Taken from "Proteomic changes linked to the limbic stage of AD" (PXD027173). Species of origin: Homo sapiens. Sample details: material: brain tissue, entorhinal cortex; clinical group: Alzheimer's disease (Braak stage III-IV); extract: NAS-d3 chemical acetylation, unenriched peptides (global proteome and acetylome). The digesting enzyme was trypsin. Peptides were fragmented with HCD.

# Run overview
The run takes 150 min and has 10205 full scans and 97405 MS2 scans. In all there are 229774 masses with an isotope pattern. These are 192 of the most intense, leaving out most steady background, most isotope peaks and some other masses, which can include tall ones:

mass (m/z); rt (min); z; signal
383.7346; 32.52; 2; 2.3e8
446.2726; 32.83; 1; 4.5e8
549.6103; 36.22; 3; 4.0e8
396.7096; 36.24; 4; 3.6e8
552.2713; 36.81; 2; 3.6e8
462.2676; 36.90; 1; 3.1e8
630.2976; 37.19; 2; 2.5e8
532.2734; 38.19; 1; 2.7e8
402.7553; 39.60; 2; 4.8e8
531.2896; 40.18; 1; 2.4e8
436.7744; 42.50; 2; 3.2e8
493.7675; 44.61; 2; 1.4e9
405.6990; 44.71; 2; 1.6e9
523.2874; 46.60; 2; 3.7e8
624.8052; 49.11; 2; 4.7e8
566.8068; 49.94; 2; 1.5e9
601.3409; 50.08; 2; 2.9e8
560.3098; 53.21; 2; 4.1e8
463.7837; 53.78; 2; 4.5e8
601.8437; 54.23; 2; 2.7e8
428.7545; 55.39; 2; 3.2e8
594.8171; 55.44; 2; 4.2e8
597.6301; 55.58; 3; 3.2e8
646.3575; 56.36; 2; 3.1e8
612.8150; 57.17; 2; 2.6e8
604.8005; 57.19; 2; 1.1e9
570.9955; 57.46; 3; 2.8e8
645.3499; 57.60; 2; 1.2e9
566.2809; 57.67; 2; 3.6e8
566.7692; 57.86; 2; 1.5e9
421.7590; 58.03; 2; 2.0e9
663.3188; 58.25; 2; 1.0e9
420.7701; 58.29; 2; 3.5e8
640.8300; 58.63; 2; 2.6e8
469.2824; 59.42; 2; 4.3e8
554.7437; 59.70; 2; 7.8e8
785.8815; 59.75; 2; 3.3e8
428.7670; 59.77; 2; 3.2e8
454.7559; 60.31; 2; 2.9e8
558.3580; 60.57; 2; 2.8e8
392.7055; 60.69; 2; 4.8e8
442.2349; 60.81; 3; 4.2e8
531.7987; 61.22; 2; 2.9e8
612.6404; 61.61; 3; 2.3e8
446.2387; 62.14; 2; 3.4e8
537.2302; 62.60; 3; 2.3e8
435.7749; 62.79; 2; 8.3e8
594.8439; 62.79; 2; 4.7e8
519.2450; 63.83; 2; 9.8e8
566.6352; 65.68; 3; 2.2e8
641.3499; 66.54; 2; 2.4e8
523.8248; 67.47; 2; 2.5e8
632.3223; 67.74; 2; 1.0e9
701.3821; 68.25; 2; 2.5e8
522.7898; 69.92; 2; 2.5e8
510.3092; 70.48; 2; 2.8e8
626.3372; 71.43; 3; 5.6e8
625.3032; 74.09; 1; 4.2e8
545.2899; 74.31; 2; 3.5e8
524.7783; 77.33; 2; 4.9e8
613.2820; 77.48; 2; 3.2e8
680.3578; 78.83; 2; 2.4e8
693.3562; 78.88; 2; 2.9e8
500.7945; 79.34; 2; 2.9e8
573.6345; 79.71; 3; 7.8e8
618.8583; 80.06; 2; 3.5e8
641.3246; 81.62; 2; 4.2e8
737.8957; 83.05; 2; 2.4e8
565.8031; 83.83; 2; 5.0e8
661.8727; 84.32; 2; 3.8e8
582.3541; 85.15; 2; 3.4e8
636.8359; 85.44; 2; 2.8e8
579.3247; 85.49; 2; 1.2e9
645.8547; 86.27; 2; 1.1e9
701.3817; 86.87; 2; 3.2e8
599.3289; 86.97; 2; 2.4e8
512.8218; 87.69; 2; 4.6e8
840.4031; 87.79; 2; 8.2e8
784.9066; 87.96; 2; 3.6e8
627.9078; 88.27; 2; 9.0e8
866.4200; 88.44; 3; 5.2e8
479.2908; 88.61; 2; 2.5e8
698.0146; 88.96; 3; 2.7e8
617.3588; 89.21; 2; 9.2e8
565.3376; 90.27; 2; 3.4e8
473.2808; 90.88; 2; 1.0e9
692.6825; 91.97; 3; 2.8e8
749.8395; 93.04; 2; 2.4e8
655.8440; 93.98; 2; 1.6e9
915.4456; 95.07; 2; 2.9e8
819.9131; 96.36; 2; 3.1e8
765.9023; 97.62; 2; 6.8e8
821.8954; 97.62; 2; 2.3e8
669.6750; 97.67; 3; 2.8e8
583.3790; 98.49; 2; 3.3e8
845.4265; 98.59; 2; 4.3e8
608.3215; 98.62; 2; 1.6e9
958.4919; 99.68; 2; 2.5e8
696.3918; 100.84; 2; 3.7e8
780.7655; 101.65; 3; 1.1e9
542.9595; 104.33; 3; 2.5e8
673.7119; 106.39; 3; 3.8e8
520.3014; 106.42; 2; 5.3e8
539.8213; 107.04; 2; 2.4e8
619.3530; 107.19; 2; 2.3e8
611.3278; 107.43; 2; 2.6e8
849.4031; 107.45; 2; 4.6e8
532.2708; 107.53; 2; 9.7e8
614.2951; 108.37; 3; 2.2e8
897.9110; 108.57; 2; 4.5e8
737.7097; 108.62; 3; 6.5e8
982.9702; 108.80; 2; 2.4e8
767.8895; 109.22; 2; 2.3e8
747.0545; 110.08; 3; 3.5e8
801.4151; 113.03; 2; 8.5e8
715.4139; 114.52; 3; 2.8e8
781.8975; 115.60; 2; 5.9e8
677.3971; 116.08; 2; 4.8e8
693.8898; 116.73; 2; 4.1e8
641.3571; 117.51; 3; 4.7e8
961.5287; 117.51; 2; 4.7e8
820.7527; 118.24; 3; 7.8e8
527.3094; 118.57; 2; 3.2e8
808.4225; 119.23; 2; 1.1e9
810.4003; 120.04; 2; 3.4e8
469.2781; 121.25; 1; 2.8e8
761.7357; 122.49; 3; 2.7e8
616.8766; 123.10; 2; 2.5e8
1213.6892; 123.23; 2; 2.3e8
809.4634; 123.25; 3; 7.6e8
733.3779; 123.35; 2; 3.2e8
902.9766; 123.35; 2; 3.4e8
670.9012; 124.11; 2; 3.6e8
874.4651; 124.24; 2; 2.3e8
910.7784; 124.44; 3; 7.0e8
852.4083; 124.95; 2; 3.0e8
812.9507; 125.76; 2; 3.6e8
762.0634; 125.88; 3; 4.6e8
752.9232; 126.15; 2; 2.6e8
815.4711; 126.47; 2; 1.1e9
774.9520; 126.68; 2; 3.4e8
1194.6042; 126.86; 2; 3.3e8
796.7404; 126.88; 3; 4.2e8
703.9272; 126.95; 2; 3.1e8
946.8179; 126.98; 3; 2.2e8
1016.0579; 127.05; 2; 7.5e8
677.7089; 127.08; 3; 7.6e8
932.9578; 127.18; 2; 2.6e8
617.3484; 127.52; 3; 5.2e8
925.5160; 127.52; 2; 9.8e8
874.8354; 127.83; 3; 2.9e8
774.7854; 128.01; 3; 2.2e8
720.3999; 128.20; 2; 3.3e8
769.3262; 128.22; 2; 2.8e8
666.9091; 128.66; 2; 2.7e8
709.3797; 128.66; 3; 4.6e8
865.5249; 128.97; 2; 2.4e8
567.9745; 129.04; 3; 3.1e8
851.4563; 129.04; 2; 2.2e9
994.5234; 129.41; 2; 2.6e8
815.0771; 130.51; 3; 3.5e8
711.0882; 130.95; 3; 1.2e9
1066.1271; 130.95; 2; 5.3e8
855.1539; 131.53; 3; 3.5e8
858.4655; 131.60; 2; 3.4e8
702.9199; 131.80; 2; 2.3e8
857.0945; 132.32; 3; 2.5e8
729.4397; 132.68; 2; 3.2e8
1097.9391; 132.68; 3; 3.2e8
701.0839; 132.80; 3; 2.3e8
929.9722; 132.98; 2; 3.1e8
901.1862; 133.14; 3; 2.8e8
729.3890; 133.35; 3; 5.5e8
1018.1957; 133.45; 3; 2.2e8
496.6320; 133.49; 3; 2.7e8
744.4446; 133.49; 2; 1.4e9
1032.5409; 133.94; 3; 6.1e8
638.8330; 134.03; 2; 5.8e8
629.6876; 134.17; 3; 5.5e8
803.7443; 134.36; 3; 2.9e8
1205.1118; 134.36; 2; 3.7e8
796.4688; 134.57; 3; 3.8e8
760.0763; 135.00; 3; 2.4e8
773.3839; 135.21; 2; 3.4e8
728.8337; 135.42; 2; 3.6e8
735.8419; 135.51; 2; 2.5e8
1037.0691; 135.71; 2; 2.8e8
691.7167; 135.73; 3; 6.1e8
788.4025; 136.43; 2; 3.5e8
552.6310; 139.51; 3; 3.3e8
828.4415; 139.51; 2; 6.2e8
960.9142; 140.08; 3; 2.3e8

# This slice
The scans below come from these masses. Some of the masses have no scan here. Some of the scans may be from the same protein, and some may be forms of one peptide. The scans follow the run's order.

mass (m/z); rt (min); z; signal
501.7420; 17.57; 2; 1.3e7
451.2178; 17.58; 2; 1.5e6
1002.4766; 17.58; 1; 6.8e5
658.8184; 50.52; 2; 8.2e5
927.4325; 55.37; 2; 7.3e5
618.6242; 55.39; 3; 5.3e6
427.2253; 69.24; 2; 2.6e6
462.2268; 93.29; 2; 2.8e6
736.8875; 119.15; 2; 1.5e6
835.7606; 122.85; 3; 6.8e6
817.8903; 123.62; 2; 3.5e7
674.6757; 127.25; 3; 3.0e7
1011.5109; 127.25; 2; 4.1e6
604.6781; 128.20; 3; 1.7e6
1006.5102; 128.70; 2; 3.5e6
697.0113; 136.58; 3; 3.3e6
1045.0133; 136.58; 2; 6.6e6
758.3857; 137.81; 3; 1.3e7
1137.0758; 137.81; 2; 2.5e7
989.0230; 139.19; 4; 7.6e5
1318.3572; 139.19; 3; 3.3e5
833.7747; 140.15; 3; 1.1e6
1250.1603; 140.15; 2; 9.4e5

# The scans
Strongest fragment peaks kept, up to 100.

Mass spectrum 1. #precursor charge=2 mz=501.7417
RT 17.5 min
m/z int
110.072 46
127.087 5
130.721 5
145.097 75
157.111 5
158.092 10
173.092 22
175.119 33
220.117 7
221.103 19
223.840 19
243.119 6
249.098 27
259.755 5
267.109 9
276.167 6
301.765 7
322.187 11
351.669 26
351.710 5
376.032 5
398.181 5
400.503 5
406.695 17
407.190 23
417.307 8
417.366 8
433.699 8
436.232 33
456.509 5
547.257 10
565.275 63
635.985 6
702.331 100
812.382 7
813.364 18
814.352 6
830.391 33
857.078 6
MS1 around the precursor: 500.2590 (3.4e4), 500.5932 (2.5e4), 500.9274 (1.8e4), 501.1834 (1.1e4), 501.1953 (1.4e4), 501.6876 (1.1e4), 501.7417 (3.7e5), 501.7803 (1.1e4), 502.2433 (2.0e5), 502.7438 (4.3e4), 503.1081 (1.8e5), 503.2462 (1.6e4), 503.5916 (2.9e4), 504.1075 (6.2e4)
Possible identities: {"TAQHENFR": "near certain, 99%"}
Protein: Ubiquitin carboxyl-terminal hydrolase isozyme L1 (UCHL1, P09936)
Explained peaks: [(175.119, "y1"), (322.187, "y2"), (436.232, "y3"), (565.275, "y4"), (702.331, "y5"), (351.669, "y5^2+"), (830.391, "y6"), (173.092, "b2"), (158.092, "y1-NH3"), (547.257, "y4-H2O"), (812.382, "y6-H2O"), (813.364, "y6-NH3"), (406.695, "y6-H2O^2+"), (407.190, "y6-NH3^2+"), (145.097, "a2"), (249.098, "int HE-H2O"), (267.109, "int HE"), (110.072, "imm H")]

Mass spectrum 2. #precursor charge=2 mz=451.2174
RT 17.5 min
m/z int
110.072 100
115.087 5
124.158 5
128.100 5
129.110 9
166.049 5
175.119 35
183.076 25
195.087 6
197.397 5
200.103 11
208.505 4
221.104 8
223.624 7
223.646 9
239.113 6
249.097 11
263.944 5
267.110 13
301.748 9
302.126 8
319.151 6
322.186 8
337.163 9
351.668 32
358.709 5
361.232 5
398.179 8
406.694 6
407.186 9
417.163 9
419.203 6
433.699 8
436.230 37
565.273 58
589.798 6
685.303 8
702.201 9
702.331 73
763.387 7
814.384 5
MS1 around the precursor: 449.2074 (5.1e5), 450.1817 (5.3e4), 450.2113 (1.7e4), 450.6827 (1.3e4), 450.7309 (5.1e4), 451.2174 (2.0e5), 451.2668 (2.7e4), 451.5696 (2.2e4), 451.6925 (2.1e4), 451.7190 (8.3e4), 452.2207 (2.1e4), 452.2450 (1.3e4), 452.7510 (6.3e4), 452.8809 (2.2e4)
Relative to scan 1, the neutral mass is about 101.05 Da lighter. The two peak together, so the shorter may have broken off the longer in the ion source. Shared peaks include scan 1's y1, y2, y3, y4, y5 and y5^2+.
Possible identities: {"AQHENFR": "near certain, 99%"}
Protein: Ubiquitin carboxyl-terminal hydrolase isozyme L1 (UCHL1, P09936)
Explained peaks: [(175.119, "y1"), (322.186, "y2"), (436.230, "y3"), (565.273, "y4"), (702.331, "y5"), (351.668, "y5^2+"), (200.103, "b2"), (337.163, "b3"), (419.203, "y3-NH3"), (685.303, "y5-NH3"), (406.694, "y6-H2O^2+"), (407.186, "y6-NH3^2+"), (183.076, "b2-NH3"), (319.151, "b3-H2O"), (239.113, "int HE-CO"), (249.097, "int HE-H2O"), (267.110, "int HE"), (110.072, "imm H")]

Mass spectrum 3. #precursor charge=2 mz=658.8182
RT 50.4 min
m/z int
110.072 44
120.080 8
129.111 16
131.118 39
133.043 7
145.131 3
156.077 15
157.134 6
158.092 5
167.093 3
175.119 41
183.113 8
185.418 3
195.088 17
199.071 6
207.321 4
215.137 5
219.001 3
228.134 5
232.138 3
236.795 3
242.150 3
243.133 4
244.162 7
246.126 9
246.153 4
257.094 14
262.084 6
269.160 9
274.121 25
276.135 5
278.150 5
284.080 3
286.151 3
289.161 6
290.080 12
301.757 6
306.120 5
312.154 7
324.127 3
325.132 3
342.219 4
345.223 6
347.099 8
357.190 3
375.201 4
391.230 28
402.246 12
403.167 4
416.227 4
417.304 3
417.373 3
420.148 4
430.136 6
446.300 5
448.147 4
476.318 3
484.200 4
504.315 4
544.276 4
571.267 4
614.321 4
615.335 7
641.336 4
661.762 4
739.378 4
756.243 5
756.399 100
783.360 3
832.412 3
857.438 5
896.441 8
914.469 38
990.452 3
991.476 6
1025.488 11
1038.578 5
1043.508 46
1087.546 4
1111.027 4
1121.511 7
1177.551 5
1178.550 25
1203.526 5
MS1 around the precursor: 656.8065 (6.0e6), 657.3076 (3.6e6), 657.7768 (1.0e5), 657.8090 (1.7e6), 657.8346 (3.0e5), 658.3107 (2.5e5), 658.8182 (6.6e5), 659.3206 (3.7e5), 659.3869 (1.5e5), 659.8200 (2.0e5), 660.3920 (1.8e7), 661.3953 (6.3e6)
Possible identities: {"LC[Carbamidomethyl]EGTPQEGGLR": "near certain, 99%"}
Protein: Protein AHNAK2 (AHNAK2, Q8IVF2)
Explained peaks: [(175.119, "y1"), (345.223, "y3"), (402.246, "y4"), (756.399, "y7"), (857.438, "y8"), (914.469, "y9"), (1043.508, "y10"), (1203.526, "y11"), (274.121, "b2"), (403.167, "b3"), (158.092, "y1-NH3"), (641.336, "y6-H2O"), (739.378, "y7-NH3"), (1025.488, "y10-H2O"), (246.126, "a2"), (228.134, "int GGL"), (262.084, "int C[Carbamidomethyl]E-CO"), (290.080, "int C[Carbamidomethyl]E"), (347.099, "int C[Carbamidomethyl]EG"), (448.147, "int C[Carbamidomethyl]EGT"), (133.043, "imm C(cam)")]

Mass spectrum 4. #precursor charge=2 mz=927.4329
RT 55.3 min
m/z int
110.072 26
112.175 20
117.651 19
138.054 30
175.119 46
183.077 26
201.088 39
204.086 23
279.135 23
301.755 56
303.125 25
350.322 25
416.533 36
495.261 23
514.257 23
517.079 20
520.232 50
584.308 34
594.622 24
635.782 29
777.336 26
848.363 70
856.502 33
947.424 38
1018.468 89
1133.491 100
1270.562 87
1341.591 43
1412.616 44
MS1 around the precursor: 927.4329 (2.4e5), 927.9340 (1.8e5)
Possible identities: {"EAIQAAHDAVAQEGQC[Carbamidomethyl]R": "near certain, 99%"}
Protein: Ubiquitin carboxyl-terminal hydrolase isozyme L1 (UCHL1, P09936)
Explained peaks: [(175.119, "y1"), (520.232, "y4"), (777.336, "y6"), (848.363, "y7"), (947.424, "y8"), (1018.468, "y9"), (1133.491, "y10"), (1270.562, "y11"), (635.782, "y11^2+"), (1341.591, "y12"), (1412.616, "y13"), (201.088, "b2"), (584.308, "b6"), (183.077, "b2-H2O"), (495.261, "b5-H2O"), (110.072, "imm H")]

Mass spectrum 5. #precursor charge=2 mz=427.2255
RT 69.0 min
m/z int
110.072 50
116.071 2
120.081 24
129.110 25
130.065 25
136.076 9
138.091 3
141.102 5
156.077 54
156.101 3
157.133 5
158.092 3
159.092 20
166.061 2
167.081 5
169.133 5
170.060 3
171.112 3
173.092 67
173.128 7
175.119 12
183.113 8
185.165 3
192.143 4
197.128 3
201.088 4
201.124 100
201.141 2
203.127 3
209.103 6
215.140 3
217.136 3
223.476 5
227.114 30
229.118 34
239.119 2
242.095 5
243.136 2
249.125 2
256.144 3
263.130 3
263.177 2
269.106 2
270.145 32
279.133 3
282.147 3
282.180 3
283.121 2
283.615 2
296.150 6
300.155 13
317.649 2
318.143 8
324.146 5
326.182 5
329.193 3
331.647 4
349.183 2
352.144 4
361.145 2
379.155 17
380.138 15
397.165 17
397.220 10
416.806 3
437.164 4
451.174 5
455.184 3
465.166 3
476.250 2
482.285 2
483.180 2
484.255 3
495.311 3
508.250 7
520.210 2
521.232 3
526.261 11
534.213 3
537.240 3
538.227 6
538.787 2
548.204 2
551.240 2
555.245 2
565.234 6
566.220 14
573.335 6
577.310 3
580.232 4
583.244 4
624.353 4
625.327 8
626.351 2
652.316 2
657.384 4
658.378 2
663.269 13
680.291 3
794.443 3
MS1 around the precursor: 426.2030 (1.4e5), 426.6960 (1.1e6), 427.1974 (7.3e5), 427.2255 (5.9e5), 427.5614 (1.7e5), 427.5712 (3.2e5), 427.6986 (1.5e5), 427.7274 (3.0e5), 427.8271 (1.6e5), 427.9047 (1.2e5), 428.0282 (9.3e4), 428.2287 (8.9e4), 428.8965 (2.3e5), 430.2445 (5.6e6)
Possible identities: {"DLVEAVAH": "near certain, 99%"}
Protein: Fatty acid synthase (FASN, P49327)
Explained peaks: [(156.077, "y1"), (227.114, "y2"), (326.182, "y3"), (397.220, "y4"), (526.261, "y5"), (625.327, "y6"), (229.118, "b2"), (209.103, "y2-H2O"), (508.250, "y5-H2O"), (201.124, "a2"), (282.147, "int VEA-H2O"), (300.155, "int VEA"), (110.072, "imm H")]

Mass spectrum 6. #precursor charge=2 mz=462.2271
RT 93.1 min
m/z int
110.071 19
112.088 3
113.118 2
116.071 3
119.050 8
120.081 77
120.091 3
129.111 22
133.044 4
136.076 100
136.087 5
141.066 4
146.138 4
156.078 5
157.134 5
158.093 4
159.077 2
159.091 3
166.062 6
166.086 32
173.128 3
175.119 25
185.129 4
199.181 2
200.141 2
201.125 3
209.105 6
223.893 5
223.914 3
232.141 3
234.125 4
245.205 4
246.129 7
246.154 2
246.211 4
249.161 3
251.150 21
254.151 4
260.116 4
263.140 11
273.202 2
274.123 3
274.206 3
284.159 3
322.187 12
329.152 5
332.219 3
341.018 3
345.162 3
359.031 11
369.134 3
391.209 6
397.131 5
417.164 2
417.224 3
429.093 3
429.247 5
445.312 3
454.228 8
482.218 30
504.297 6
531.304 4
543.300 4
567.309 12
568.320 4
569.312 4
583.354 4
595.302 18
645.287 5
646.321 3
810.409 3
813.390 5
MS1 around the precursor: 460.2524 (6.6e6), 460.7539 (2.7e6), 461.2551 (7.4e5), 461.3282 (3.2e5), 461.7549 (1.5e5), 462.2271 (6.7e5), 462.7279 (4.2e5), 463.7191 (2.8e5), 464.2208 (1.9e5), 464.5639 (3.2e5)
Possible identities: {"IHAC[Carbamidomethyl]LYF": "very likely, 90%"}
Protein: Septin-11 (SEPTIN11, Q9NVA2)
Explained peaks: [(166.086, "y1"), (329.152, "y2"), (251.150, "b2"), (322.187, "b3"), (482.218, "b4"), (595.302, "b5"), (567.309, "a5"), (209.105, "int HA"), (246.129, "int C[Carbamidomethyl]L-CO"), (274.123, "int C[Carbamidomethyl]L"), (345.162, "int AC[Carbamidomethyl]L"), (369.134, "int HAC[Carbamidomethyl]"), (110.071, "imm H"), (120.081, "imm F"), (133.044, "imm C(cam)"), (136.076, "imm Y")]

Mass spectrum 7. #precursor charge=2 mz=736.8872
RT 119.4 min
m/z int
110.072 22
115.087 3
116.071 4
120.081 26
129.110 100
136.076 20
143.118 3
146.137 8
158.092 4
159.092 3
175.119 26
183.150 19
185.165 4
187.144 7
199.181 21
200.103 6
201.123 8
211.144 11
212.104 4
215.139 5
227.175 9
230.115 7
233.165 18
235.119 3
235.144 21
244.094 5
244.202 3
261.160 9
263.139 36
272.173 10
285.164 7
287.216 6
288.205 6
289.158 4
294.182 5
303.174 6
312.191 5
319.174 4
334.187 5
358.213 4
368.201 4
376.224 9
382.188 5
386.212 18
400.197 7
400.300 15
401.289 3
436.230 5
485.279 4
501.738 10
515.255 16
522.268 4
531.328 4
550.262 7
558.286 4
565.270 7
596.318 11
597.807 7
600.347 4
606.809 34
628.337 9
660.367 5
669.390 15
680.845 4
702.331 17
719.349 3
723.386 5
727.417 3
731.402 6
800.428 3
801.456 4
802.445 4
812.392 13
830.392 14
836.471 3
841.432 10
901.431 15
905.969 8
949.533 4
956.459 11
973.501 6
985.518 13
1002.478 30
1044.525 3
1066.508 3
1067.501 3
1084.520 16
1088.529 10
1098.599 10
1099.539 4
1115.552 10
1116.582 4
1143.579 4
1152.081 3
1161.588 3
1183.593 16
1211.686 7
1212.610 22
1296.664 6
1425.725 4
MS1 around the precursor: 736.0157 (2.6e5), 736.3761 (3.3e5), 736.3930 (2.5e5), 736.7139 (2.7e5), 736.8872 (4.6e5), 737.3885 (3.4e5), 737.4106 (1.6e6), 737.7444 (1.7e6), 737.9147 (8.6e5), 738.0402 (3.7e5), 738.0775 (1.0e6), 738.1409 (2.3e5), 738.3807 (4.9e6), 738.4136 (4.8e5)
Relative to scan 1, the neutral mass is about 470.29 Da heavier. Shared peaks include that scan's y1, y3, y4, y5 and y6.
Possible identities: {"LFPLTAQHENFR": "near certain, 99%"}
Protein: Ubiquitin carboxyl-terminal hydrolase isozyme L1 (UCHL1, P09936)
Explained peaks: [(175.119, "y1"), (436.230, "y3"), (565.270, "y4"), (702.331, "y5"), (830.392, "y6"), (901.431, "y7"), (1002.478, "y8"), (501.738, "y8^2+"), (1115.552, "y9"), (558.286, "y9^2+"), (1212.610, "y10"), (606.809, "y10^2+"), (261.160, "b2"), (358.213, "b3"), (158.092, "y1-NH3"), (597.807, "y10-H2O^2+"), (233.165, "a2"), (294.182, "int PLT-H2O"), (312.191, "int PLT"), (110.072, "imm H"), (120.081, "imm F")]

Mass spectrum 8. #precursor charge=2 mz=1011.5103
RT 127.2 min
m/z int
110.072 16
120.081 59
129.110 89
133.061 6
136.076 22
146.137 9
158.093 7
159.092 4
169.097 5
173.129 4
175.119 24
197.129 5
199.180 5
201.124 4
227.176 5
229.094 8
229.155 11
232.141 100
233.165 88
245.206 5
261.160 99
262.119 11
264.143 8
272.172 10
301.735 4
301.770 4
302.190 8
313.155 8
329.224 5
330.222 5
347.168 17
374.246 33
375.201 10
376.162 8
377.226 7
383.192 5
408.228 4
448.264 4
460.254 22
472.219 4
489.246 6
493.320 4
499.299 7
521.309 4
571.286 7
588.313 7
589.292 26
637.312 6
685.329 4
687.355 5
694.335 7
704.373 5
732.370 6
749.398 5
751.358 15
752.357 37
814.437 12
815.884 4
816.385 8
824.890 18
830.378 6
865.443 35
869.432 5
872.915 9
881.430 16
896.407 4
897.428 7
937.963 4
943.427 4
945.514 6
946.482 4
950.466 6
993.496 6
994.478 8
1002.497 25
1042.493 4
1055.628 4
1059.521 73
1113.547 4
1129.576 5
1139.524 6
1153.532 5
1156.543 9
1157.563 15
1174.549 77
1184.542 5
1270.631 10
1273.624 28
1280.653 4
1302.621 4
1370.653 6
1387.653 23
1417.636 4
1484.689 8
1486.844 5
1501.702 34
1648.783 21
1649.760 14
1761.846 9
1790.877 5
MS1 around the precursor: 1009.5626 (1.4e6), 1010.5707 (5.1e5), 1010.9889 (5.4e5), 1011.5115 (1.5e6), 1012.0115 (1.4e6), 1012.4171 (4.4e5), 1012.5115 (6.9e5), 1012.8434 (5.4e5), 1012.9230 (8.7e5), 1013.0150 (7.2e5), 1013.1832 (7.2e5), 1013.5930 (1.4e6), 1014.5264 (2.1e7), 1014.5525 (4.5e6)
Possible identities: {"FILFNNVDGHLYELDGR": "near certain, 99%"}
Protein: Ubiquitin carboxyl-terminal hydrolase isozyme L1 (UCHL1, P09936)
Explained peaks: [(175.119, "y1"), (232.141, "y2"), (347.168, "y3"), (460.254, "y4"), (589.292, "y5"), (752.357, "y6"), (865.443, "y7"), (1002.497, "y8"), (1059.521, "y9"), (1174.549, "y10"), (1273.624, "y11"), (637.312, "y11^2+"), (1387.653, "y12"), (694.335, "y12^2+"), (1501.702, "y13"), (751.358, "y13^2+"), (1648.783, "y14"), (824.890, "y14^2+"), (1761.846, "y15"), (881.430, "y15^2+"), (937.963, "y16^2+"), (261.160, "b2"), (374.246, "b3"), (521.309, "b4"), (749.398, "b6"), (1157.563, "b10"), (1790.877, "b15"), (158.093, "y1-NH3"), (571.286, "y5-H2O"), (1042.493, "y9-NH3"), (1156.543, "y10-H2O"), (685.329, "y12-H2O^2+"), (1484.689, "y13-NH3"), (815.884, "y14-H2O^2+"), (816.385, "y14-NH3^2+"), (872.915, "y15-NH3^2+"), (732.370, "b6-NH3"), (233.165, "a2"), (493.320, "a4"), (1129.576, "a10"), (199.180, "int IL-CO"), (227.176, "int IL"), (229.094, "int NN"), (262.119, "int FN"), (375.201, "int LFN"), (376.162, "int FNN"), (489.246, "int LFNN"), (110.072, "imm H"), (120.081, "imm F"), (136.076, "imm Y")]

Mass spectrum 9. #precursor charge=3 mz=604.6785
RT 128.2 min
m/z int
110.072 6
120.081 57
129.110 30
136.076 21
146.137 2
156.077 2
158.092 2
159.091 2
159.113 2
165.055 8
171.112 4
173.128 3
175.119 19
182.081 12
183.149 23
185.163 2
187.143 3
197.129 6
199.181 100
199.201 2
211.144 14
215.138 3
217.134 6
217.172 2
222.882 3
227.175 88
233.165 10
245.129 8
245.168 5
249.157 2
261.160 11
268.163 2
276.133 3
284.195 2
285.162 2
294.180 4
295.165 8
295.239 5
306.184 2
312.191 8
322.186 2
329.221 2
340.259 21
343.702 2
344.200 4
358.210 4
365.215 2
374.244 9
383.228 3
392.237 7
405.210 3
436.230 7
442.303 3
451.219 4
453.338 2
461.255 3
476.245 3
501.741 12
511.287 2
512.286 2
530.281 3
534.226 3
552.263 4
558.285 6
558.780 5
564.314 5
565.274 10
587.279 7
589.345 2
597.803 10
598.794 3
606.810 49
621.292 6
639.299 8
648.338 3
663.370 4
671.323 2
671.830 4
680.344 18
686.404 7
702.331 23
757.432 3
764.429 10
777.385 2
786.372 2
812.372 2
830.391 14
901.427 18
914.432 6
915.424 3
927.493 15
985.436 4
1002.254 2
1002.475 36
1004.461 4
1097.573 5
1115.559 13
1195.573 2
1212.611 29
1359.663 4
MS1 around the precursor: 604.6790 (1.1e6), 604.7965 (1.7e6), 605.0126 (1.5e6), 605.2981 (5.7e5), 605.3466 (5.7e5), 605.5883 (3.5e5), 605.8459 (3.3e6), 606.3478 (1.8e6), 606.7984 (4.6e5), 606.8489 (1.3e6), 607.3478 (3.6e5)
Relative to scan 7, the neutral mass is about 339.25 Da heavier. Recurring here: that scan's y6, y7, y8, y8^2+, y9, y9^2+, y10 and y10^2+.
Possible identities: {"LLLLFPLTAQHENFR": "near certain, 99%"}
Protein: Ubiquitin carboxyl-terminal hydrolase isozyme L1 (UCHL1, P09936)
Explained peaks: [(175.119, "y1"), (322.186, "y2"), (436.230, "y3"), (565.274, "y4"), (702.331, "y5"), (830.391, "y6"), (901.427, "y7"), (451.219, "y7^2+"), (1002.475, "y8"), (501.741, "y8^2+"), (1115.559, "y9"), (558.285, "y9^2+"), (1212.611, "y10"), (606.810, "y10^2+"), (680.344, "y11^2+"), (227.175, "b2"), (340.259, "b3"), (158.092, "y1-NH3"), (597.803, "y10-H2O^2+"), (671.830, "y11-NH3^2+"), (199.181, "a2"), (183.149, "int PL-CO"), (187.143, "int LT-CO"), (197.129, "int LT-H2O"), (211.144, "int PL"), (215.138, "int LT"), (217.134, "int FP-CO"), (233.165, "int LF-CO"), (245.129, "int FP"), (261.160, "int LF"), (294.180, "int PLT-H2O"), (312.191, "int PLT"), (358.210, "int LFP"), (374.244, "int LLF"), (383.228, "int PLTA"), (511.287, "int PLTAQ"), (110.072, "imm H"), (120.081, "imm F")]

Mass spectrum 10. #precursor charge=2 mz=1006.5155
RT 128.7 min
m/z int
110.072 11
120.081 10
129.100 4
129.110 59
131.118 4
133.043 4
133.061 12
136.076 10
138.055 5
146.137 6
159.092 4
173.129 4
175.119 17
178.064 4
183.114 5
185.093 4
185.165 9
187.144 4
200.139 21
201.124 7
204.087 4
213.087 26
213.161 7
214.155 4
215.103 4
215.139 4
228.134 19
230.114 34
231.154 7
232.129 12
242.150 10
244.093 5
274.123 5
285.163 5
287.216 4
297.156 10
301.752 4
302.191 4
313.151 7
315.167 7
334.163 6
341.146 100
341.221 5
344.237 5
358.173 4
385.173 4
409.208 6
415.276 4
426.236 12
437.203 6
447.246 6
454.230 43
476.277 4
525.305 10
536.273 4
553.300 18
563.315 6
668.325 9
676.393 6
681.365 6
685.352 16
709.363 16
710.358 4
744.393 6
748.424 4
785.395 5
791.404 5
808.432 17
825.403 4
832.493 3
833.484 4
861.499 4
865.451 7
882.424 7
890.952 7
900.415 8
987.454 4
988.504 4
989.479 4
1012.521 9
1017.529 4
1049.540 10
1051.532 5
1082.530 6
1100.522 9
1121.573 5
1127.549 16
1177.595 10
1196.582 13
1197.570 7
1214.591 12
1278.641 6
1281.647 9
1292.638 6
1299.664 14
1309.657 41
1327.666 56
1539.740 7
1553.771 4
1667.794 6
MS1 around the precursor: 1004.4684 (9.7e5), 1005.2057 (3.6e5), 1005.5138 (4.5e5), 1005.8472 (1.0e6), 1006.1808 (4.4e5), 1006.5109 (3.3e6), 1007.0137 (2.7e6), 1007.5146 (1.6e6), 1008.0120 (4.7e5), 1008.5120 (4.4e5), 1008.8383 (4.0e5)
Possible identities: {"NLSLSGHVGFDSLPDQLVN": "very likely, 90%"}
Protein: Septin-11 (SEPTIN11, Q9NVA2)
Explained peaks: [(133.061, "y1"), (232.129, "y2"), (685.352, "y6"), (228.134, "b2"), (315.167, "b3"), (709.363, "b7"), (808.432, "b8"), (865.451, "b9"), (1012.521, "b10"), (1127.549, "b11"), (1214.591, "b12"), (1327.666, "b13"), (1539.740, "b15"), (1667.794, "b16"), (890.952, "b17^2+"), (215.103, "y2-NH3"), (668.325, "y6-NH3"), (297.156, "b3-H2O"), (791.404, "b8-NH3"), (1196.582, "b12-H2O"), (1309.657, "b13-H2O"), (825.403, "b16-H2O^2+"), (882.424, "b17-NH3^2+"), (200.139, "a2"), (681.365, "a7"), (1299.664, "a13"), (341.146, "int PDQ"), (341.221, "int QLV"), (454.230, "int LPDQ"), (553.300, "int PDQLV"), (110.072, "imm H"), (120.081, "imm F")]

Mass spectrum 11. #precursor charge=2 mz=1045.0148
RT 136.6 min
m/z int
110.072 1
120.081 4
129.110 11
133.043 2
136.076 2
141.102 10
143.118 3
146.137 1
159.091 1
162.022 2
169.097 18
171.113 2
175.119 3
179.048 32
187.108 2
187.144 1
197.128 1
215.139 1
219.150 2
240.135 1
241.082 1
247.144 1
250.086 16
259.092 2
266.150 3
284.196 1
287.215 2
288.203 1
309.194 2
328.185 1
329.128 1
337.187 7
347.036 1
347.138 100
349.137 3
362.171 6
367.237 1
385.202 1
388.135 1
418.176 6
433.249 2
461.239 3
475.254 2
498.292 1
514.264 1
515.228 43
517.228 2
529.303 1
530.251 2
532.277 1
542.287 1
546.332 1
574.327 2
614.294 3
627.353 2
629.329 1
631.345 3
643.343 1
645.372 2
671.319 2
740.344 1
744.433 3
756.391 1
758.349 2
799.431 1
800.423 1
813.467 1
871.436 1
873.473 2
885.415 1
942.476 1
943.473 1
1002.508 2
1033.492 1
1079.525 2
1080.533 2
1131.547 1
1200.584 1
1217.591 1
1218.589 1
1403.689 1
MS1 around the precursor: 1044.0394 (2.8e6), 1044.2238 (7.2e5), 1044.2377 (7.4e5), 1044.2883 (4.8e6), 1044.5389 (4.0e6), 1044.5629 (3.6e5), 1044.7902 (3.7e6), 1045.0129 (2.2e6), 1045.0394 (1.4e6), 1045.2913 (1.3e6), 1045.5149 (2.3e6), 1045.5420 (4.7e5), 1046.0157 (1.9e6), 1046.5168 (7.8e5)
Possible identities: {"FVDVLGLEEESLGSVPAPAC[Carbamidomethyl]": "near certain, 99%"}
Protein: Ubiquitin carboxyl-terminal hydrolase isozyme L1 (UCHL1, P09936)
Explained peaks: [(179.048, "y1"), (250.086, "y2"), (347.138, "y3"), (418.176, "y4"), (515.228, "y5"), (614.294, "y6"), (758.349, "y8"), (871.436, "y9"), (247.144, "b2"), (362.171, "b3"), (461.239, "b4"), (574.327, "b5"), (631.345, "b6"), (744.433, "b7"), (873.473, "b8"), (1002.508, "b9"), (1131.547, "b10"), (1218.589, "b11"), (329.128, "y3-H2O"), (740.344, "y8-H2O"), (1200.584, "b11-H2O"), (219.150, "a2"), (546.332, "a5"), (141.102, "int PA-CO"), (143.118, "int LG-CO"), (169.097, "int PA"), (171.113, "int LG"), (187.108, "int SV"), (197.128, "int VP"), (240.135, "int APA"), (241.082, "int EE-H2O"), (259.092, "int EE"), (266.150, "int PAP"), (284.196, "int LGL"), (328.185, "int DVL"), (337.187, "int PAPA"), (388.135, "int EEE"), (120.081, "imm F"), (133.043, "imm C(cam)")]

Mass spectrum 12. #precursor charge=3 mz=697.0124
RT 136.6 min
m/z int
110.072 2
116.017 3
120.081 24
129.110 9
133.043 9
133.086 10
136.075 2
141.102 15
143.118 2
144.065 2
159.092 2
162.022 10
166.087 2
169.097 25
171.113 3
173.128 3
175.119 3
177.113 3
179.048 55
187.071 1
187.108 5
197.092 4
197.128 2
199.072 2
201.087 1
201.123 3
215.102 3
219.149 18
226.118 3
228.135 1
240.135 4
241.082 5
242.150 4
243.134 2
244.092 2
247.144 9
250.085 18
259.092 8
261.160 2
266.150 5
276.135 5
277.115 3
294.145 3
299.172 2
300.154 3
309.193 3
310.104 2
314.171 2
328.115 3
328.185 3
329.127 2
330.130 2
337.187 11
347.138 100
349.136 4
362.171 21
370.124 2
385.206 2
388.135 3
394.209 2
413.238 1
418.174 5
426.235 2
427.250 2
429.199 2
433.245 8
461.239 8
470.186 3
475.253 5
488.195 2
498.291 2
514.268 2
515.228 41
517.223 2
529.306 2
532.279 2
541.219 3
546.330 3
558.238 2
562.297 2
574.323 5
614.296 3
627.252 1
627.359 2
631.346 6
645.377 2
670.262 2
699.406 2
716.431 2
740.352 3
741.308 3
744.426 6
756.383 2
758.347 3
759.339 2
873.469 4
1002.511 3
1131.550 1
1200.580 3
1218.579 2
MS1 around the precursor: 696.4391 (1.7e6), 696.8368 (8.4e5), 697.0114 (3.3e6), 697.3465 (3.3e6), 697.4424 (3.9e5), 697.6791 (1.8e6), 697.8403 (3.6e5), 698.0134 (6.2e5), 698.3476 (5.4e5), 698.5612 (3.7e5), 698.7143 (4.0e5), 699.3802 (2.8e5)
The same neutral mass as scan 11, at another charge and at about the same time. Recurring here: scan 11's b11, y1, y2, y3, y4, y5, y6 and y8.
Possible identities: {"FVDVLGLEEESLGSVPAPAC[Carbamidomethyl]": "near certain, 99%"}
Protein: Ubiquitin carboxyl-terminal hydrolase isozyme L1 (UCHL1, P09936)
Explained peaks: [(179.048, "y1"), (250.085, "y2"), (347.138, "y3"), (418.174, "y4"), (515.228, "y5"), (614.296, "y6"), (758.347, "y8"), (247.144, "b2"), (362.171, "b3"), (461.239, "b4"), (574.323, "b5"), (631.346, "b6"), (744.426, "b7"), (873.469, "b8"), (1002.511, "b9"), (1131.550, "b10"), (1218.579, "b11"), (329.127, "y3-H2O"), (1200.580, "b11-H2O"), (219.149, "a2"), (433.245, "a4"), (546.330, "a5"), (716.431, "a7"), (141.102, "int PA-CO"), (143.118, "int LG-CO"), (169.097, "int PA"), (171.113, "int LG"), (173.128, "int SL-CO"), (187.108, "int SV"), (197.128, "int VP"), (201.123, "int SL"), (215.102, "int VD"), (240.135, "int APA"), (241.082, "int EE-H2O"), (243.134, "int LE"), (259.092, "int EE"), (266.150, "int PAP"), (300.154, "int GLE"), (314.171, "int VDV"), (328.185, "int DVL"), (337.187, "int PAPA"), (370.124, "int EEE-H2O"), (385.206, "int DVLG"), (388.135, "int EEE"), (413.238, "int LGLE"), (429.199, "int GLEE"), (120.081, "imm F"), (133.043, "imm C(cam)")]

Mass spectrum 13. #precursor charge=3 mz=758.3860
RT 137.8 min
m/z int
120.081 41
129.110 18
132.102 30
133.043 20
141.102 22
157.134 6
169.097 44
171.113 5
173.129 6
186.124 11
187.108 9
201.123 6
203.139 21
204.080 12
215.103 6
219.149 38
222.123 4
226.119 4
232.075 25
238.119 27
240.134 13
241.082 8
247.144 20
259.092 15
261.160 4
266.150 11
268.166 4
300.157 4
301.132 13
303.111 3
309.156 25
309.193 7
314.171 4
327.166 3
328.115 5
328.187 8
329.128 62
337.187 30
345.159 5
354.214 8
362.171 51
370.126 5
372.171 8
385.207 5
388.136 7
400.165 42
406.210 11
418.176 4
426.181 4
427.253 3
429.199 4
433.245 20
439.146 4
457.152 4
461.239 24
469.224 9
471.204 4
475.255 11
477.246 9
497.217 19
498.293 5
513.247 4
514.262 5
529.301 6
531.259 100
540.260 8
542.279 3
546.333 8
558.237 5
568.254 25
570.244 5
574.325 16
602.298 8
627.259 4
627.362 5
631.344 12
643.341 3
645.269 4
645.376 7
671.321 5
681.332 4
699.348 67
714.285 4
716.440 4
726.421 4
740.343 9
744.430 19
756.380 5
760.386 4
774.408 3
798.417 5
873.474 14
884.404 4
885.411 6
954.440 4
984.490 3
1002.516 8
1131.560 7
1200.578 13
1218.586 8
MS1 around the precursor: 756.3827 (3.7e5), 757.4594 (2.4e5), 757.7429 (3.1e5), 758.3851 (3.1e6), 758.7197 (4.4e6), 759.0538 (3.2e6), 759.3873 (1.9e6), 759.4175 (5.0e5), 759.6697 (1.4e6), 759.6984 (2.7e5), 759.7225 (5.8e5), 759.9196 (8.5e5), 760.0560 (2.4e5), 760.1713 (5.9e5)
Relative to scan 12, the neutral mass is about 184.12 Da heavier. Shared peaks include that scan's b4, b5, b6, b7, b8, b9, b10 and b11. Moved by the same mass: that scan's y3 to 531.259 (y5 here), y4 to 602.298 (y6 here), y5 to 699.348 (y7 here), y6 to 798.417 (y8 here).
Possible identities: {"FVDVLGLEEESLGSVPAPAC[Carbamidomethyl]AL": "near certain, 99%"}
Protein: Ubiquitin carboxyl-terminal hydrolase isozyme L1 (UCHL1, P09936)
Explained peaks: [(132.102, "y1"), (203.139, "y2"), (531.259, "y5"), (602.298, "y6"), (699.348, "y7"), (798.417, "y8"), (247.144, "b2"), (362.171, "b3"), (461.239, "b4"), (574.325, "b5"), (631.344, "b6"), (744.430, "b7"), (873.474, "b8"), (1002.516, "b9"), (1131.560, "b10"), (1218.586, "b11"), (345.159, "y3-H2O"), (726.421, "b7-H2O"), (1200.578, "b11-H2O"), (219.149, "a2"), (433.245, "a4"), (546.333, "a5"), (240.134, "int APA"), (266.150, "int PAP"), (268.166, "int VPA"), (300.157, "int GLE"), (303.111, "int AC[Carbamidomethyl]A"), (314.171, "int VDV"), (328.187, "int DVL"), (329.128, "int PAC[Carbamidomethyl]"), (337.187, "int PAPA"), (370.126, "int EEE-H2O"), (385.207, "int DVLG"), (388.136, "int EEE"), (400.165, "int APAC[Carbamidomethyl]"), (427.253, "int VDVL"), (429.199, "int GLEE"), (497.217, "int PAPAC[Carbamidomethyl]"), (568.254, "int PAPAC[Carbamidomethyl]A"), (120.081, "imm F"), (133.043, "imm C(cam)")]

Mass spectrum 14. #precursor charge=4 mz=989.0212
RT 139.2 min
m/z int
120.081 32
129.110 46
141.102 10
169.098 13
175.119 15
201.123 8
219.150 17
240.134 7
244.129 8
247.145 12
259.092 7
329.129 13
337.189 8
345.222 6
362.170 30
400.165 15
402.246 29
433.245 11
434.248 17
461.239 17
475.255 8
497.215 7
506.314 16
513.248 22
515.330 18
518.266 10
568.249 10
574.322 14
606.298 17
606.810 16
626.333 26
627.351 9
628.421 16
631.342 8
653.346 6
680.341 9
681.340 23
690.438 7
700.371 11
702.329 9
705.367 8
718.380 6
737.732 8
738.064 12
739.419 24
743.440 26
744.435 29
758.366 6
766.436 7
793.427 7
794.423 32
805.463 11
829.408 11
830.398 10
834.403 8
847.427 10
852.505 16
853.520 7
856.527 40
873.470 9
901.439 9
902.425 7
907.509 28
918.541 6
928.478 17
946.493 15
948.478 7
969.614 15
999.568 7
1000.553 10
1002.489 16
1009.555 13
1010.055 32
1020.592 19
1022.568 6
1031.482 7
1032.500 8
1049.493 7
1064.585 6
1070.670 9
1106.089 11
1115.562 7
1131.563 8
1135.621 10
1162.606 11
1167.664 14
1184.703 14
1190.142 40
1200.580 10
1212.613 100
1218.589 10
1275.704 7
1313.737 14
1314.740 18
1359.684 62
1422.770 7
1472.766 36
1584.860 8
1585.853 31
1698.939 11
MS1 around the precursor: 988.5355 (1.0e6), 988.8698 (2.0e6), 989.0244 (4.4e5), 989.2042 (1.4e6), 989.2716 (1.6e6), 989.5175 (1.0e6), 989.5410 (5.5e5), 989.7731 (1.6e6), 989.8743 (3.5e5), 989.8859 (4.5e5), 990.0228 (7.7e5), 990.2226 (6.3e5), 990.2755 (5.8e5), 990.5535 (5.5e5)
Relative to scan 13, the neutral mass is about 1679.92 Da heavier. The peaks in common include that scan's b3, b4, b5, b6, b7, b8, b10 and b11.
Possible identities: {"FVDVLGLEEESLGSVPAPAC[Carbamidomethyl]ALLLLFPLTAQHENFR": "near certain, 99%"}
Protein: Ubiquitin carboxyl-terminal hydrolase isozyme L1 (UCHL1, P09936)
Explained peaks: [(175.119, "y1"), (702.329, "y5"), (830.398, "y6"), (901.439, "y7"), (1002.489, "y8"), (1115.562, "y9"), (1212.613, "y10"), (606.810, "y10^2+"), (1359.684, "y11"), (680.341, "y11^2+"), (1472.766, "y12"), (1585.853, "y13"), (793.427, "y13^2+"), (1698.939, "y14"), (1106.089, "y19^2+"), (737.732, "y19^3+"), (1190.142, "y21^2+"), (247.145, "b2"), (362.170, "b3"), (461.239, "b4"), (574.322, "b5"), (631.342, "b6"), (744.435, "b7"), (873.470, "b8"), (1131.563, "b10"), (1218.589, "b11"), (1200.580, "b11-H2O"), (219.150, "a2"), (433.245, "a4"), (240.134, "int APA"), (244.129, "int GSV"), (329.129, "int PAC[Carbamidomethyl]"), (337.189, "int PAPA"), (400.165, "int APAC[Carbamidomethyl]"), (497.215, "int PAPAC[Carbamidomethyl]"), (513.248, "int PAC[Carbamidomethyl]AL"), (626.333, "int PAC[Carbamidomethyl]ALL"), (120.081, "imm F"), (738.064, "y19^3+ 13C")]

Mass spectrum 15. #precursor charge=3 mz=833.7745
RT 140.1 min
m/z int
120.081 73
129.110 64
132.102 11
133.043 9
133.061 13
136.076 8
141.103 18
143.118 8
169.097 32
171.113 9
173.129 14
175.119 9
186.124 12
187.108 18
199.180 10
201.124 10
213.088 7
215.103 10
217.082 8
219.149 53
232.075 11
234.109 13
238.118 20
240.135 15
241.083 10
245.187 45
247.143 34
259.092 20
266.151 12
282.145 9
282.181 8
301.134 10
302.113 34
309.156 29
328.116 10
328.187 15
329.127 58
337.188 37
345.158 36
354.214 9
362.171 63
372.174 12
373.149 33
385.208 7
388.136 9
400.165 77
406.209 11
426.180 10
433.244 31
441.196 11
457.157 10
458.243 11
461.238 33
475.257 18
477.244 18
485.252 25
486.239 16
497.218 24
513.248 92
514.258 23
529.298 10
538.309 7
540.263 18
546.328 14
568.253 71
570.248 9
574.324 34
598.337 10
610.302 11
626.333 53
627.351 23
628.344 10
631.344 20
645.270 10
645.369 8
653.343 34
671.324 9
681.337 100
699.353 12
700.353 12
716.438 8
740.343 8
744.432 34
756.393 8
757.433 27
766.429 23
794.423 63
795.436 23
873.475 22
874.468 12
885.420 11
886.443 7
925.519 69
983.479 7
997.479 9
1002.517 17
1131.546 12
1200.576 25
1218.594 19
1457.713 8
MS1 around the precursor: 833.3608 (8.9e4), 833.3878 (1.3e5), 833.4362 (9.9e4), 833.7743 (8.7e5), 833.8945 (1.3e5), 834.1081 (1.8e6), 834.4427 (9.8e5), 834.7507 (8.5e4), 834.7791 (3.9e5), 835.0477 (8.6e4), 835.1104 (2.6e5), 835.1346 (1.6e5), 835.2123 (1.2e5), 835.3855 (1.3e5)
Against scan 13, this peptide measures about 226.17 Da heavier. Recurring here: scan 13's b5, b6, b7, b8, b9, b10, b11 and y1. Moved by the same mass: that scan's y5 to 757.433 (y7 here), y7 to 925.519 (y9 here).
Possible identities: {"FVDVLGLEEESLGSVPAPAC[Carbamidomethyl]ALLL": "near certain, 99%"}
Protein: Ubiquitin carboxyl-terminal hydrolase isozyme L1 (UCHL1, P09936)
Explained peaks: [(132.102, "y1"), (245.187, "y2"), (757.433, "y7"), (925.519, "y9"), (247.143, "b2"), (362.171, "b3"), (461.238, "b4"), (574.324, "b5"), (631.344, "b6"), (744.432, "b7"), (873.475, "b8"), (1002.517, "b9"), (1131.546, "b10"), (1218.594, "b11"), (1200.576, "b11-H2O"), (1457.713, "b14-H2O"), (219.149, "a2"), (433.244, "a4"), (546.328, "a5"), (716.438, "a7"), (240.135, "int APA"), (266.151, "int PAP"), (328.187, "int DVL"), (329.127, "int PAC[Carbamidomethyl]"), (337.188, "int PAPA"), (345.158, "int C[Carbamidomethyl]AL"), (372.174, "int LEE"), (385.208, "int DVLG"), (388.136, "int EEE"), (400.165, "int APAC[Carbamidomethyl]"), (458.243, "int C[Carbamidomethyl]ALL"), (497.218, "int PAPAC[Carbamidomethyl]"), (513.248, "int PAC[Carbamidomethyl]AL"), (568.253, "int PAPAC[Carbamidomethyl]A"), (626.333, "int PAC[Carbamidomethyl]ALL"), (120.081, "imm F"), (133.043, "imm C(cam)")]

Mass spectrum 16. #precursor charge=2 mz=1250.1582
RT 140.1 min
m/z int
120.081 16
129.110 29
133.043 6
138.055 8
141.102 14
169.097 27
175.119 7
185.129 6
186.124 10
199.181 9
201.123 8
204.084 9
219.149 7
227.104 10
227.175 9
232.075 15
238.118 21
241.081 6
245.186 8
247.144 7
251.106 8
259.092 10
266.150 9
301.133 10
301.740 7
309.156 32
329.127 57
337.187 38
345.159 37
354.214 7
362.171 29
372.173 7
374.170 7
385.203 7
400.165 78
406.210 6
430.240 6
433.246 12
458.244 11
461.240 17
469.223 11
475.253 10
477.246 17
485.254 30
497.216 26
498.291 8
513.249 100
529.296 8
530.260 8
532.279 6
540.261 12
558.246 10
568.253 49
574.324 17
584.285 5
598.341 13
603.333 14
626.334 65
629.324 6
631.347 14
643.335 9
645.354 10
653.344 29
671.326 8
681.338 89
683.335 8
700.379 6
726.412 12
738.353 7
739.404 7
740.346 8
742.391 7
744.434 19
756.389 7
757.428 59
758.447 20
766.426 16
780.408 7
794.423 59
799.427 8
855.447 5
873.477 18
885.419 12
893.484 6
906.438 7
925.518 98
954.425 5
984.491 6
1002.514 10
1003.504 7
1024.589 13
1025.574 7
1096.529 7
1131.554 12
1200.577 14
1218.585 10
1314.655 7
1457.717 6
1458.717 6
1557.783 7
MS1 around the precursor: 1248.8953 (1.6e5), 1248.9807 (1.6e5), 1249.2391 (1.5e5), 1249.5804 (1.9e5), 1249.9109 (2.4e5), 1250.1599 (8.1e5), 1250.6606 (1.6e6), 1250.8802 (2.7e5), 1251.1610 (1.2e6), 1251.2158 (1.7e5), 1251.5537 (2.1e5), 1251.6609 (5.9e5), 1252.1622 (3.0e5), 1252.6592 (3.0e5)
The same neutral mass as scan 15, in a different charge state and at about the same time. Shared peaks include scan 15's b7, b8, b9, b10, b11, y2, y7 and y9.
Possible identities: {"FVDVLGLEEESLGSVPAPAC[Carbamidomethyl]ALLL": "near certain, 99%"}
Protein: Ubiquitin carboxyl-terminal hydrolase isozyme L1 (UCHL1, P09936)
Explained peaks: [(245.186, "y2"), (757.428, "y7"), (925.518, "y9"), (1024.589, "y10"), (247.144, "b2"), (362.171, "b3"), (461.240, "b4"), (574.324, "b5"), (631.347, "b6"), (744.434, "b7"), (873.477, "b8"), (1002.514, "b9"), (1131.554, "b10"), (1218.585, "b11"), (227.175, "y2-H2O"), (726.412, "b7-H2O"), (1200.577, "b11-H2O"), (1457.717, "b14-H2O"), (219.149, "a2"), (433.246, "a4"), (266.150, "int PAP"), (329.127, "int PAC[Carbamidomethyl]"), (337.187, "int PAPA"), (345.159, "int C[Carbamidomethyl]AL"), (400.165, "int APAC[Carbamidomethyl]"), (458.244, "int C[Carbamidomethyl]ALL"), (497.216, "int PAPAC[Carbamidomethyl]"), (513.249, "int PAC[Carbamidomethyl]AL"), (568.253, "int PAPAC[Carbamidomethyl]A"), (626.334, "int PAC[Carbamidomethyl]ALL"), (120.081, "imm F"), (133.043, "imm C(cam)"), (1458.717, "b14-H2O 13C")]

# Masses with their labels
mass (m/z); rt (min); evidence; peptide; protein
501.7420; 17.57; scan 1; TAQHENFR; UCHL1
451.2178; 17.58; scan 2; AQHENFR; UCHL1
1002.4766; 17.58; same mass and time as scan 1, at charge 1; TAQHENFR; UCHL1
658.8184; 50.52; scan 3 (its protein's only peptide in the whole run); LC[Carbamidomethyl]EGTPQEGGLR; AHNAK2 (rests on one peptide)
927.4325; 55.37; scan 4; EAIQAAHDAVAQEGQC[Carbamidomethyl]R; UCHL1
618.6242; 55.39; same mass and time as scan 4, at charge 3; EAIQAAHDAVAQEGQC[Carbamidomethyl]R; UCHL1
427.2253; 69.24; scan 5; DLVEAVAH; FASN
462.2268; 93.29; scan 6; IHAC[Carbamidomethyl]LYF; SEPTIN11
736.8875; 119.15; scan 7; LFPLTAQHENFR; UCHL1
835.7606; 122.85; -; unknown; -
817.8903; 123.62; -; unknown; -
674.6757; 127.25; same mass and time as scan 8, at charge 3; FILFNNVDGHLYELDGR; UCHL1
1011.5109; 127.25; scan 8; FILFNNVDGHLYELDGR; UCHL1
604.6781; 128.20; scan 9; LLLLFPLTAQHENFR; UCHL1
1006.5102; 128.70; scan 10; NLSLSGHVGFDSLPDQLVN; SEPTIN11
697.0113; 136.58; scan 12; FVDVLGLEEESLGSVPAPAC[Carbamidomethyl]; UCHL1
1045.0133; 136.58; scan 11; FVDVLGLEEESLGSVPAPAC[Carbamidomethyl]; UCHL1
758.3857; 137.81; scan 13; FVDVLGLEEESLGSVPAPAC[Carbamidomethyl]AL; UCHL1
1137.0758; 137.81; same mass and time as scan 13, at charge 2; FVDVLGLEEESLGSVPAPAC[Carbamidomethyl]AL; UCHL1
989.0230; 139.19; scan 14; FVDVLGLEEESLGSVPAPAC[Carbamidomethyl]ALLLLFPLTAQHENFR; UCHL1
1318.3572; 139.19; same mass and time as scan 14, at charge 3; FVDVLGLEEESLGSVPAPAC[Carbamidomethyl]ALLLLFPLTAQHENFR; UCHL1
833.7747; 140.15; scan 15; FVDVLGLEEESLGSVPAPAC[Carbamidomethyl]ALLL; UCHL1
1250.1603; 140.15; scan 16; FVDVLGLEEESLGSVPAPAC[Carbamidomethyl]ALLL; UCHL1

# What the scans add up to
- Scans 1, 2, 4, 7, 8, 9, 11, 12, 13, 14, 15 and 16: 10 peptides of Ubiquitin carboxyl-terminal hydrolase isozyme L1 (UCHL1, P09936). These scans cover residues 28-63, 137-153 and 162-178 of its 223 residues.
- Scans 6 and 10: 2 peptides of Septin-11 (SEPTIN11, Q9NVA2). These scans cover residues 15-33 and 147-153 of its 429 residues.